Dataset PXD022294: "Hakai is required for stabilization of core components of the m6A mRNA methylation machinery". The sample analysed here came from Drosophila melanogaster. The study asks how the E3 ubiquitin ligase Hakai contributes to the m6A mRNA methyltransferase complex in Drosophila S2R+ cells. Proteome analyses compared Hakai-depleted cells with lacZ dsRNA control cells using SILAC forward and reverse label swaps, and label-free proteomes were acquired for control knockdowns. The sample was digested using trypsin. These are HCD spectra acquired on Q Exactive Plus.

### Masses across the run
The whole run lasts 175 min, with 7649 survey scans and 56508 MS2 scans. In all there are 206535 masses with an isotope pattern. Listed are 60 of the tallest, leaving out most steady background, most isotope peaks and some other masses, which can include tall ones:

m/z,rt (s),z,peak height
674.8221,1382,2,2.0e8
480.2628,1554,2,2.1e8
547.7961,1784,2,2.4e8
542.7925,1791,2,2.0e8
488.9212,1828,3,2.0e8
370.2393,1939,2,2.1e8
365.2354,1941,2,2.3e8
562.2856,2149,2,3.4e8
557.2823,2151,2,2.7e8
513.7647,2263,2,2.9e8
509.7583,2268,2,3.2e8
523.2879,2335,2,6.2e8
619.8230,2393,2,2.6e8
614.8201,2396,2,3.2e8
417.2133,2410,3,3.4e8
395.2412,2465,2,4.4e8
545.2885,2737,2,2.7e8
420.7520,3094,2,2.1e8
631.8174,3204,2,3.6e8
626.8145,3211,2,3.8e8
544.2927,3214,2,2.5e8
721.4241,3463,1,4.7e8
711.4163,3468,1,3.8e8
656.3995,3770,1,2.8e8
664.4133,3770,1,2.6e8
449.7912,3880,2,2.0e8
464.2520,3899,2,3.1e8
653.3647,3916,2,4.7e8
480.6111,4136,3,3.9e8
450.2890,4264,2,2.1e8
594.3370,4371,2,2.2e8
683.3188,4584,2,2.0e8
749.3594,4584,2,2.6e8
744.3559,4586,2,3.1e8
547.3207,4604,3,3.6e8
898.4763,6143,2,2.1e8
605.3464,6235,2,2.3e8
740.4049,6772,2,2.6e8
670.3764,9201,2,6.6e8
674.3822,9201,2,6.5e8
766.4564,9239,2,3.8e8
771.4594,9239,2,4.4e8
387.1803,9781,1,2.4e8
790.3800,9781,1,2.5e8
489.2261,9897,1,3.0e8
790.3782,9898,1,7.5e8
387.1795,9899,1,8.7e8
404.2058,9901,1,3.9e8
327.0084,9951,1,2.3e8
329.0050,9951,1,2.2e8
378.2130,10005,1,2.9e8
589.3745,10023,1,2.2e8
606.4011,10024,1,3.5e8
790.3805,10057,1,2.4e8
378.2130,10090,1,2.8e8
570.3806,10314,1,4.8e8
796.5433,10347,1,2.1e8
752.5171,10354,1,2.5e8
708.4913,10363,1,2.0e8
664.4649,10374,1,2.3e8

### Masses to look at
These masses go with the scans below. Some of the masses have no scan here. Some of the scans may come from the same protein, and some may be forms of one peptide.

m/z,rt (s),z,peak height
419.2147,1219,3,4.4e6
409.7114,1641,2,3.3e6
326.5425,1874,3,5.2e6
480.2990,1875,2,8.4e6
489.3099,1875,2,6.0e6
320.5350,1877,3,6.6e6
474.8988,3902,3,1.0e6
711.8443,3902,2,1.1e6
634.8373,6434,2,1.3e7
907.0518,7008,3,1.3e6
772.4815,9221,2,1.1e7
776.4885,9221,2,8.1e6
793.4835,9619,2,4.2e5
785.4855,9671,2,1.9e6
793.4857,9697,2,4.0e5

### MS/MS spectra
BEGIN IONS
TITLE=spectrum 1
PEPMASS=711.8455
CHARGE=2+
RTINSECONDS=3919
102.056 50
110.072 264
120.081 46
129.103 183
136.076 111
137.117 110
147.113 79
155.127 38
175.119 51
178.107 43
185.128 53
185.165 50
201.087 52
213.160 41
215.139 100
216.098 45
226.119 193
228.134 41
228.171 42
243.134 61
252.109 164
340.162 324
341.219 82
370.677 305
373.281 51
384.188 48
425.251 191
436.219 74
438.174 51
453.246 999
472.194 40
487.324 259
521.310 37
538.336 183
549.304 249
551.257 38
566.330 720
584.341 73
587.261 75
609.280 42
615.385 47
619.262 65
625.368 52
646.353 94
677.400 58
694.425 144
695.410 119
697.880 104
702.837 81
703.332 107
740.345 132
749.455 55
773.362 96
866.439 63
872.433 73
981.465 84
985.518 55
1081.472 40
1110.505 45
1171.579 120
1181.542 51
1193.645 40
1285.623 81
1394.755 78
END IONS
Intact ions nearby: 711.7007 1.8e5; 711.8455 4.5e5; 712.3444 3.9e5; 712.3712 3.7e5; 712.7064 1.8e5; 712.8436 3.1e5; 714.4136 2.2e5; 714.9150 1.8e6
Assignment: HNGEIVSVPC(+125.05)SR
Probability: 99%
From: Rab proteins geranylgeranyltransferase component A (Rep, Q9V8W3)
Fragment ions:
- y1, 175.119
- y4, 587.261
- y6, 773.362
- y7, 872.433
- y8, 985.518
- y10, 1171.579
- y11, 1285.623
- b2, 252.109
- b4, 438.174
- b5, 551.257
- y3-H2O, 472.194
- precursor-H2O^2+, 702.837
- precursor-NH3^2+, 703.332
- immonium E, 102.056
- immonium H, 110.072

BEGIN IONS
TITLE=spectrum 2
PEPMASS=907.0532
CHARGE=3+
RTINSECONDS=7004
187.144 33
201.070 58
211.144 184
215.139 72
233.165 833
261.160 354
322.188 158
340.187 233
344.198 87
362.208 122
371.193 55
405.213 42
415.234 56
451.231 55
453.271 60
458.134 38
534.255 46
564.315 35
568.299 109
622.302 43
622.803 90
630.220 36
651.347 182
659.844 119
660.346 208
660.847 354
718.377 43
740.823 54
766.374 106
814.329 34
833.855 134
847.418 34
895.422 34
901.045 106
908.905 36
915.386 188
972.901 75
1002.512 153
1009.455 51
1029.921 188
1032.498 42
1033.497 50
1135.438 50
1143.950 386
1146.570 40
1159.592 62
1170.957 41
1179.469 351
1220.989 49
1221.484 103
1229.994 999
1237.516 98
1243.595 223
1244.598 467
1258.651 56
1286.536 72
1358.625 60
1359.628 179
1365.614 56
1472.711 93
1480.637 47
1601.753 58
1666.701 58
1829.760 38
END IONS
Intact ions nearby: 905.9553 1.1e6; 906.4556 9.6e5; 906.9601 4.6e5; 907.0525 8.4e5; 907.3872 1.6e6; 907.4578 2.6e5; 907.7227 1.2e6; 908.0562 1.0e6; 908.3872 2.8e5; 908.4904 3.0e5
Assignment: FLTAC(+125.05)NDYGEDKC(+125.05)NEDSLEFR
Probability: 99%
From: Rab proteins geranylgeranyltransferase component A (Rep, Q9V8W3)
Fragment ions:
- y2, 322.188
- y3, 451.231
- y4, 564.315
- y5, 651.347
- y6, 766.374
- y7, 895.422
- y8, 1009.455
- y9, 1237.516
- y10, 1365.614
- y11, 1480.637
- y11^2+, 740.823
- y13, 1666.701
- y13^2+, 833.855
- y14, 1829.760
- y14^2+, 915.386
- y15^2+, 972.901
- y16^2+, 1029.921
- y17^2+, 1143.950
- y18^2+, 1179.469
- y19^2+, 1229.994
- y20^2+, 1286.536
- b2, 261.160
- b3, 362.208
- y17-NH3^2+, 1135.438
- y18-NH3^2+, 1170.957
- y19-H2O^2+, 1220.989
- b3-H2O, 344.198
- b4-H2O, 415.234
- b10-H2O, 1221.484
- a2, 233.165
- precursor-H2O^3+, 901.045
- internal LT-CO, 187.144
- internal LT, 215.139
- internal C(+125.05)ND, 458.134

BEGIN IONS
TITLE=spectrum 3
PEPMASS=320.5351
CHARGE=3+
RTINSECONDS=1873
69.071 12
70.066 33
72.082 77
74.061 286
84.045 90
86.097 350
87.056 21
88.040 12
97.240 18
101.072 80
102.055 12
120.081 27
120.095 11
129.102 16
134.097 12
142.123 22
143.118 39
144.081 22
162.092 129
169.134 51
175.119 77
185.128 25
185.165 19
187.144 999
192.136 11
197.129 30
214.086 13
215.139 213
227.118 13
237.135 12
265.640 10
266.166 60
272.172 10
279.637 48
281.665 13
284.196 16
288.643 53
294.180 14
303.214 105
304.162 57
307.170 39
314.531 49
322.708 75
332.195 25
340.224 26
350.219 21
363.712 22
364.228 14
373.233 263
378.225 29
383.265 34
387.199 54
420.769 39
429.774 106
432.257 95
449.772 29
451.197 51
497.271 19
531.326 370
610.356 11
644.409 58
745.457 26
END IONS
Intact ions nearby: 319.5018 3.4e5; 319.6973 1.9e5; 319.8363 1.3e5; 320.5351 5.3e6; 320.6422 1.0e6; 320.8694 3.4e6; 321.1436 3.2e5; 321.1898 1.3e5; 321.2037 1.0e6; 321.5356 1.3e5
Assignment: TLTIVEKR
Probability: 99%
From: Rab proteins geranylgeranyltransferase component A (Rep, Q9V8W3)
Fragment ions:
- y1, 175.119
- y2, 303.214
- y3, 432.257
- y4, 531.326
- y4^2+, 266.166
- y5, 644.409
- y5^2+, 322.708
- y6, 745.457
- y6^2+, 373.233
- y7^2+, 429.774
- b2, 215.139
- y6-H2O^2+, 364.228
- y7-H2O^2+, 420.769
- b2-H2O, 197.129
- a1, 74.061
- a2, 187.144
- precursor-H2O^3+, 314.531
- immonium V, 72.082
- immonium E-H2O, 84.045
- immonium L/I, 86.097
- immonium E, 102.055

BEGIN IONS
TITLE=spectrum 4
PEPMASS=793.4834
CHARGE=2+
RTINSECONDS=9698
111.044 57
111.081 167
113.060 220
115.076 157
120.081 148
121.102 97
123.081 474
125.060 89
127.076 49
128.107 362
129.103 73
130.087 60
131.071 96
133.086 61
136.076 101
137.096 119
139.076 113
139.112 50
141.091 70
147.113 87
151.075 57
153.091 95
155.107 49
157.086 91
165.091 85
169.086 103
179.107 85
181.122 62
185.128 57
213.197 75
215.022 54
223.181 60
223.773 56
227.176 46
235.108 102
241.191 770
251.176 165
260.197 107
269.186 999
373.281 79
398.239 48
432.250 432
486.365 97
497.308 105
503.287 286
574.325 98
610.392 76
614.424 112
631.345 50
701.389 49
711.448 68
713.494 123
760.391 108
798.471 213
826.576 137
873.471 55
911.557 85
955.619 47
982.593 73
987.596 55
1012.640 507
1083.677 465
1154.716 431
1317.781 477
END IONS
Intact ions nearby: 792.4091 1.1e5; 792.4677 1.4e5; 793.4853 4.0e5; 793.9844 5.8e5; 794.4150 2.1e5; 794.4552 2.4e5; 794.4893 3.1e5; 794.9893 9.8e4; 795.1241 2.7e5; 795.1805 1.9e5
Assignment: (+42.01)-ILYAAGELVQLLIK
Probability: 85%
Lower-ranked matches: something unlisted, 15%
From: Rab proteins geranylgeranyltransferase component A (Rep, Q9V8W3)
Fragment ions:
- y1, 147.113
- y2, 260.197
- y3, 373.281
- y4, 486.365
- y5, 614.424
- y6, 713.494
- y7, 826.576
- y8, 955.619
- y9, 1012.640
- y10, 1083.677
- y11, 1154.716
- y12, 1317.781
- b2, 269.186
- b3, 432.250
- b4, 503.287
- b5, 574.325
- b6, 631.345
- b7, 760.391
- b8, 873.471
- y1-H2O, 129.103
- y1-NH3, 130.087
- b2-H2O, 251.176
- a1, 128.107
- a2, 241.191
- internal LL, 227.176
- internal YA, 235.108
- immonium Y, 136.076

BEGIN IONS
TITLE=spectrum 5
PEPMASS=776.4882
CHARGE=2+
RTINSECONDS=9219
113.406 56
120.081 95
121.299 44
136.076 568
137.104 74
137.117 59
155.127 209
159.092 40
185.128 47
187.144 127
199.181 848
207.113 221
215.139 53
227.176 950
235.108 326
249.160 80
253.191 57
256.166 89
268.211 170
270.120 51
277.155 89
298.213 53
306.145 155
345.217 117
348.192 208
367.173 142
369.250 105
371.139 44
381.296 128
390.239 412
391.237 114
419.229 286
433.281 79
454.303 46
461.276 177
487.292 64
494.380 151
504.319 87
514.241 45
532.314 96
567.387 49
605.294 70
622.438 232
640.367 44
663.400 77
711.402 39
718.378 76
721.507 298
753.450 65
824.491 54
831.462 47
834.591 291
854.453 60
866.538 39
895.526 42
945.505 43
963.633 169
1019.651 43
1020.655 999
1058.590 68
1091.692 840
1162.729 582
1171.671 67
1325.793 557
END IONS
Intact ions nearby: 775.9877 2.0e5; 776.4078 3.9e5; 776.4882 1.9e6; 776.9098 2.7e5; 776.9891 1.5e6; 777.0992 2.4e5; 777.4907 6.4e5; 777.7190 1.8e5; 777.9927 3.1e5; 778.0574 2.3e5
Assignment: ILYAAGELVQLLIK(+8.01)
Probability: 99%
From: Rab proteins geranylgeranyltransferase component A (Rep, Q9V8W3)
Fragment ions:
- y1, 155.127
- y2, 268.211
- y3, 381.296
- y4, 494.380
- y5, 622.438
- y6, 721.507
- y7, 834.591
- y8, 963.633
- y9, 1020.655
- y10, 1091.692
- y11, 1162.729
- y12, 1325.793
- y12^2+, 663.400
- b2, 227.176
- b3, 390.239
- b4, 461.276
- b5, 532.314
- b7, 718.378
- b8, 831.462
- b10, 1058.590
- b11, 1171.671
- y1-H2O, 137.117
- a2, 199.181
- a4, 433.281
- a5, 504.319
- internal YA-CO, 207.113
- internal YA, 235.108
- internal LY-CO, 249.160
- internal LY, 277.155
- internal YAA, 306.145
- internal LYA, 348.192
- internal LYAA, 419.229
- internal LVQL, 454.303
- immonium Y, 136.076

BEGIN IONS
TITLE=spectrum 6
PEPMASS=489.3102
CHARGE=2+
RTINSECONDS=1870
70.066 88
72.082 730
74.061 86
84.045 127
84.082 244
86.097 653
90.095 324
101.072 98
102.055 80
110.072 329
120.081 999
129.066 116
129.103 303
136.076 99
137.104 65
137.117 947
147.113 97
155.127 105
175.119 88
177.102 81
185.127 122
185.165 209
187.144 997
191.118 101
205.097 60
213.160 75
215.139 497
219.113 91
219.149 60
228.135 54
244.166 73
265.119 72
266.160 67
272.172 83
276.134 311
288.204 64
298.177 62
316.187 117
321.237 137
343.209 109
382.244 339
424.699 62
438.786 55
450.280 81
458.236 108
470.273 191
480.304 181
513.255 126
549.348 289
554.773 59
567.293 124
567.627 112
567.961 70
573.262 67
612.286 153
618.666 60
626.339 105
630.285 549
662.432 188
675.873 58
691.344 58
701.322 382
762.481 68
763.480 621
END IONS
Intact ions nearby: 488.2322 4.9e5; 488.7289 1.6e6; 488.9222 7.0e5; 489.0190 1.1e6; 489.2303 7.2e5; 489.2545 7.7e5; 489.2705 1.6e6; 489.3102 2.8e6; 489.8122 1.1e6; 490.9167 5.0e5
Relative to scan 3, this peptide measures about 18.02 Da heavier. Recurring here: scan 3's b2. Shifted by that mass: that scan's y2 to 321.237, y3 to 450.280, y4 to 549.348, y5 to 662.432, y6 to 763.480.
Assignment: TLTIVEK(+8.01)R(+10.01)
Probability: 99%
From: Rab proteins geranylgeranyltransferase component A (Rep, Q9V8W3)
Fragment ions:
- y1, 185.127
- y2, 321.237
- y3, 450.280
- y4, 549.348
- y5, 662.432
- y6, 763.480
- y6^2+, 382.244
- y7^2+, 438.786
- b2, 215.139
- b3, 316.187
- b3-H2O, 298.177
- a1, 74.061
- a2, 187.144
- precursor-H2O^2+, 480.304
- immonium V, 72.082
- immonium E-H2O, 84.045
- immonium L/I, 86.097
- immonium E, 102.055

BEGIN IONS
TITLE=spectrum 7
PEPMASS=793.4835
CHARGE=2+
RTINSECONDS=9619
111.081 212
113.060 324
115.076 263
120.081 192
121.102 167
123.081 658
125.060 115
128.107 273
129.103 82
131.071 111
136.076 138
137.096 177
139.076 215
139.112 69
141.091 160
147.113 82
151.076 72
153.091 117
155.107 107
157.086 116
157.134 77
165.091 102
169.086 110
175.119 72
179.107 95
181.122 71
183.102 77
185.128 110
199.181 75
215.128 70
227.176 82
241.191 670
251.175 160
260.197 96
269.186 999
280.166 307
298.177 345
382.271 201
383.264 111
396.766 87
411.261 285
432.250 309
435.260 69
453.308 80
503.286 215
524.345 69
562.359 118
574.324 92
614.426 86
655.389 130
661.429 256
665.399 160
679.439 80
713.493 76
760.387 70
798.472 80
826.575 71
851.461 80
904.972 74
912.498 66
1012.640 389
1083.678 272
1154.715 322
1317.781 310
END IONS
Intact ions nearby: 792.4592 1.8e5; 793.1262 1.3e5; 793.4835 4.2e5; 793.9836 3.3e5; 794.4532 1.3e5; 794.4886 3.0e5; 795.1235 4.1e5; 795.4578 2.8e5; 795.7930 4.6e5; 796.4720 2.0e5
The same precursor as scan 4. Shared peaks include scan 4's y2, y5, y6, y7, y9, y10, y11 and y12.
Assignment: (+42.01)-ILYAAGELVQLLIK
Probability: 85%
Lower-ranked matches: something unlisted, 15%
From: Rab proteins geranylgeranyltransferase component A (Rep, Q9V8W3)
Fragment ions:
- y1, 147.113
- y2, 260.197
- y5, 614.426
- y6, 713.493
- y7, 826.575
- y9, 1012.640
- y10, 1083.678
- y11, 1154.715
- y12, 1317.781
- b2, 269.186
- b3, 432.250
- b4, 503.286
- b5, 574.324
- b7, 760.387
- y1-H2O, 129.103
- b2-H2O, 251.175
- a1, 128.107
- a2, 241.191
- internal LL-CO, 199.181
- internal LL, 227.176
- immonium Y, 136.076

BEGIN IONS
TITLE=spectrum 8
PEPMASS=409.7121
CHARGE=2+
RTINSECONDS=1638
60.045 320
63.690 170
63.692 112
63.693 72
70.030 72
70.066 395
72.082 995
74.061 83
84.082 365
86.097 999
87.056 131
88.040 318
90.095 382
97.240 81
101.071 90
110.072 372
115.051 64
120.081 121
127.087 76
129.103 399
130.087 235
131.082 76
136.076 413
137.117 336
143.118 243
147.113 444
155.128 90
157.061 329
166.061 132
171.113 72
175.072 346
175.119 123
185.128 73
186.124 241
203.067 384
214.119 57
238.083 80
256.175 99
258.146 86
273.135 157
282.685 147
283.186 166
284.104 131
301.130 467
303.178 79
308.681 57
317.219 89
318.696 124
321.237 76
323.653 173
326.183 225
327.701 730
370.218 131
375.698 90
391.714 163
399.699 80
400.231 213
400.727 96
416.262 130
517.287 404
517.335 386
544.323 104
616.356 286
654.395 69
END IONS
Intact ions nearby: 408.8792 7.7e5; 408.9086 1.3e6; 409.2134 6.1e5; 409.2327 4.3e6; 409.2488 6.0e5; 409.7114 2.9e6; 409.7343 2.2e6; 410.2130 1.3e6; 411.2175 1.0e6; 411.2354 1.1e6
Assignment: SDVFNTK(+8.01)
Probability: 80%
Lower-ranked matches: something unlisted, 20%
From: Rab proteins geranylgeranyltransferase component A (Rep, Q9V8W3), if the peptide is right
Fragment ions:
- y1, 155.128
- y2, 256.175
- y3, 370.218
- y4, 517.287
- y5, 616.356
- y5^2+, 308.681
- b2, 203.067
- y1-H2O, 137.117
- a1, 60.045
- a2, 175.072
- immonium V, 72.082
- immonium T, 74.061
- immonium N, 87.056
- immonium D, 88.040
- immonium F, 120.081

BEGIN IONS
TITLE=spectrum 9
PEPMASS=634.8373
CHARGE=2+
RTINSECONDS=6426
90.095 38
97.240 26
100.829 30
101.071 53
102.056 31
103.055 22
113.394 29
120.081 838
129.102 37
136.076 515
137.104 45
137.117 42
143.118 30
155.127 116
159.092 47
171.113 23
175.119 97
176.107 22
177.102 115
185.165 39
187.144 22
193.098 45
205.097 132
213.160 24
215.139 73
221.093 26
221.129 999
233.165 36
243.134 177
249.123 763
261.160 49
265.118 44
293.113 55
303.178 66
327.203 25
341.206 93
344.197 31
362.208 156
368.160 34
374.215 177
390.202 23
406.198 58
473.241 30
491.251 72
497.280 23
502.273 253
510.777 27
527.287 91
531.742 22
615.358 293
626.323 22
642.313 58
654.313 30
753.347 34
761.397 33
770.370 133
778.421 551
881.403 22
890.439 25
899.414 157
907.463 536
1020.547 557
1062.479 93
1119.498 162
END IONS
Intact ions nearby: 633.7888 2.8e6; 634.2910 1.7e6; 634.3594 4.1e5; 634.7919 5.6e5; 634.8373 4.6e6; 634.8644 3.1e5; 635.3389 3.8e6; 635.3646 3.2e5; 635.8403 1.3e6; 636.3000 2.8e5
Assignment: TFLEYLQAQR
Probability: 99%
From: Rab proteins geranylgeranyltransferase component A (Rep, Q9V8W3)
Fragment ions:
- y1, 175.119
- y2, 303.178
- y3, 374.215
- y4, 502.273
- y5, 615.358
- y6, 778.421
- y7, 907.463
- y8, 1020.547
- y8^2+, 510.777
- b2, 249.123
- b3, 362.208
- b4, 491.251
- b5, 654.313
- y6-NH3, 761.397
- y7-NH3, 890.439
- b3-H2O, 344.197
- b4-H2O, 473.241
- a2, 221.129
- precursor-NH3^2+, 626.323
- internal LE-CO, 215.139
- internal FL-CO, 233.165
- internal LE, 243.134
- internal FL, 261.160
- internal EY-CO, 265.118
- internal EY, 293.113
- internal FLE, 390.202
- internal LEY, 406.198
- immonium Q, 101.071
- immonium E, 102.056
- immonium F, 120.081
- immonium Y, 136.076

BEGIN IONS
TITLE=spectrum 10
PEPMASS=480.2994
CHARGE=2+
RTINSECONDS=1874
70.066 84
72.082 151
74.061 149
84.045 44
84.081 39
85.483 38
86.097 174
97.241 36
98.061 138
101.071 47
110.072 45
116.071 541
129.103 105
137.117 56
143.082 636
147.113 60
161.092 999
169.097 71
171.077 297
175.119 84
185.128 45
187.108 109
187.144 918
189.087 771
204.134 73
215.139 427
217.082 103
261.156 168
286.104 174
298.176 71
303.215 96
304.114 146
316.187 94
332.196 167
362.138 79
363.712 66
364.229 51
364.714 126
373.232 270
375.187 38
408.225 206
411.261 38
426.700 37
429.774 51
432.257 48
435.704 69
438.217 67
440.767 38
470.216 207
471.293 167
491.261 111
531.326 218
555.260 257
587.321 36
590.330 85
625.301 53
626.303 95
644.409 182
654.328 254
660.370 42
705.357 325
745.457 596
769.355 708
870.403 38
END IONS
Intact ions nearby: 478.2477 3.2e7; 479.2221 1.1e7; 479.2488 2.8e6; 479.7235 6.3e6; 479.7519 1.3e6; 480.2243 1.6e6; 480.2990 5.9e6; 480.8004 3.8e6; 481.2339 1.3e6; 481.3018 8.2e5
Same neutral mass as scan 3, at another charge and at about the same time. The peaks in common include that scan's y1, y2, y3, y4, y5, y6, y6^2+ and y7^2+.
Assignment: TLTIVEKR
Probability: 99%
From: Rab proteins geranylgeranyltransferase component A (Rep, Q9V8W3)
Fragment ions:
- y1, 175.119
- y2, 303.215
- y3, 432.257
- y4, 531.326
- y5, 644.409
- y6, 745.457
- y6^2+, 373.232
- y7^2+, 429.774
- b2, 215.139
- b3, 316.187
- y6-H2O^2+, 364.229
- b3-H2O, 298.176
- b4-H2O, 411.261
- a1, 74.061
- a2, 187.144
- precursor-H2O^2+, 471.293
- immonium V, 72.082
- immonium E-H2O, 84.045
- immonium K-NH3, 84.081
- immonium L/I, 86.097
Probable co-eluting peptide: STDVM(+15.99)FGGK [z=2] - y1 147.113, b2 189.087, y2 204.134, y3 261.156, b3 304.114, y4 408.225, y5 555.260, y6 654.328, y7 769.355, y8 870.403

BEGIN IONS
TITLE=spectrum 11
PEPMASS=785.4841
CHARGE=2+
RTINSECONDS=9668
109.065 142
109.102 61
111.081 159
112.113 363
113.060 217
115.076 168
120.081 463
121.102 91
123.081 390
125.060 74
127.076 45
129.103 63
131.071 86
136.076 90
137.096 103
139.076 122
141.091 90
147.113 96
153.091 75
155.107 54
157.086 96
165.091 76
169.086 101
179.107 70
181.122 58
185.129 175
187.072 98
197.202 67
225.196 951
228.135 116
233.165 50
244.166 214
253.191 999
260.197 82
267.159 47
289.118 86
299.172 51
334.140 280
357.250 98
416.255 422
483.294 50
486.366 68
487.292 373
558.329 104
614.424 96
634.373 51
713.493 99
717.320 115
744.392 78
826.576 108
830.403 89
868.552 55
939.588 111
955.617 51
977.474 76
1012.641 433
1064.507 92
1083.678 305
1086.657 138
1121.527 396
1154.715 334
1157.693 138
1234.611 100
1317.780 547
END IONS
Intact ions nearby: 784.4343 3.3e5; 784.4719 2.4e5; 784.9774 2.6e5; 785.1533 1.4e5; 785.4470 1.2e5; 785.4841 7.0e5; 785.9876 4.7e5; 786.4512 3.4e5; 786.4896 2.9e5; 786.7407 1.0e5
Compared with scan 4, the neutral mass is about 16.00 Da lighter. Shared peaks include that scan's y5, y6, y7, y8, y9, y10, y11 and y12. Shifted by that mass: scan 4's b2 to 253.191, b3 to 416.255, b4 to 487.292, b5 to 558.329, b7 to 744.392.
Assignment: (+26.02)-ILYAAGELVQLLIK
Probability: 90%
From: Rab proteins geranylgeranyltransferase component A (Rep, Q9V8W3)
Fragment ions:
- y1, 147.113
- y2, 260.197
- y4, 486.366
- y5, 614.424
- y6, 713.493
- y7, 826.576
- y8, 955.617
- y9, 1012.641
- y10, 1083.678
- y11, 1154.715
- y12, 1317.780
- b2, 253.191
- b3, 416.255
- b4, 487.292
- b5, 558.329
- b7, 744.392
- y1-H2O, 129.103
- a1, 112.113
- a2, 225.196
- internal GE, 187.072
- internal VQ, 228.135
- immonium Y, 136.076

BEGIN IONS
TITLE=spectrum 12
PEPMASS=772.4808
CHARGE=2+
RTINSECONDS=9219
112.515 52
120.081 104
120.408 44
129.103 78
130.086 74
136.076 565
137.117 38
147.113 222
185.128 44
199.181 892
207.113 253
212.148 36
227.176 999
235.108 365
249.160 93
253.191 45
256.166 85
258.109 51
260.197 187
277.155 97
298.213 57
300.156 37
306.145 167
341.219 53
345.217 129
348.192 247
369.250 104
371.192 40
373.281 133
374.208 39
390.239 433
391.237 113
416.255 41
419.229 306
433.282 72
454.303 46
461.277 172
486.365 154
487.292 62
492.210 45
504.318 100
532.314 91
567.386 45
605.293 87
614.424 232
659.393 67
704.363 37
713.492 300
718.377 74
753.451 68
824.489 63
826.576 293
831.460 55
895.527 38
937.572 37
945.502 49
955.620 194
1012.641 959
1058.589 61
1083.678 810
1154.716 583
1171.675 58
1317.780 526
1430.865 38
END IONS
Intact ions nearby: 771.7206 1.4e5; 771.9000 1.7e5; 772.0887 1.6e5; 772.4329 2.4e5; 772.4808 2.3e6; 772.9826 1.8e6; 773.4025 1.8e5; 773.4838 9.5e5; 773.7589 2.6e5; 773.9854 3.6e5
Compared with scan 5, this peptide measures about 8.01 Da lighter. The peaks in common include that scan's b2, b3, b4, b5, b7, b8, b10 and b11. Moved by the same mass: that scan's y1 to 147.113, y2 to 260.197, y3 to 373.281, y4 to 486.365, y5 to 614.424.
Assignment: ILYAAGELVQLLIK
Probability: 99%
From: Rab proteins geranylgeranyltransferase component A (Rep, Q9V8W3)
Fragment ions:
- y1, 147.113
- y2, 260.197
- y3, 373.281
- y4, 486.365
- y5, 614.424
- y6, 713.492
- y7, 826.576
- y8, 955.620
- y9, 1012.641
- y10, 1083.678
- y11, 1154.716
- y12, 1317.780
- y12^2+, 659.393
- y13, 1430.865
- b2, 227.176
- b3, 390.239
- b4, 461.277
- b5, 532.314
- b7, 718.377
- b8, 831.460
- b10, 1058.589
- b11, 1171.675
- y1-H2O, 129.103
- y1-NH3, 130.086
- a2, 199.181
- a4, 433.282
- a5, 504.318
- internal YA-CO, 207.113
- internal YA, 235.108
- internal LY-CO, 249.160
- internal AGE, 258.109
- internal LY, 277.155
- internal GEL, 300.156
- internal YAA, 306.145
- internal LVQ, 341.219
- internal LYA, 348.192
- internal AGEL, 371.192
- internal LYAA, 419.229
- internal LVQL, 454.303
- immonium Y, 136.076

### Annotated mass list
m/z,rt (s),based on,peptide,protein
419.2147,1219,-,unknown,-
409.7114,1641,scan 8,SDVFNTK(+8.01) (uncertain),"Rep, if the peptide is right"
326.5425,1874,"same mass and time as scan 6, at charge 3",TLTIVEK(+8.01)R(+10.01),Rep
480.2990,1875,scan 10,TLTIVEKR,Rep
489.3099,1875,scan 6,TLTIVEK(+8.01)R(+10.01),Rep
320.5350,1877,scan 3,TLTIVEKR,Rep
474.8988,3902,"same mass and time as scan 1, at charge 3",HNGEIVSVPC(+125.05)SR,Rep
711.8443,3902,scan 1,HNGEIVSVPC(+125.05)SR,Rep
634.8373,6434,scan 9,TFLEYLQAQR,Rep
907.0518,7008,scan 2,FLTAC(+125.05)NDYGEDKC(+125.05)NEDSLEFR,Rep
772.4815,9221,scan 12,ILYAAGELVQLLIK,Rep
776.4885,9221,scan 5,ILYAAGELVQLLIK(+8.01),Rep
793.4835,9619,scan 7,(+42.01)-ILYAAGELVQLLIK,Rep
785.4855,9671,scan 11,(+26.02)-ILYAAGELVQLLIK,Rep
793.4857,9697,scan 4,(+42.01)-ILYAAGELVQLLIK,Rep

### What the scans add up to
- Scans 1, 2, 3, 4, 5, 6, 7, 9, 10, 11 and 12: 5 peptides of Rab proteins geranylgeranyltransferase component A (Rep, Q9V8W3). These scans cover residues 110-123, 142-153, 161-168, 173-193 and 196-205 of its 511 residues. Scan 8 may belong here too.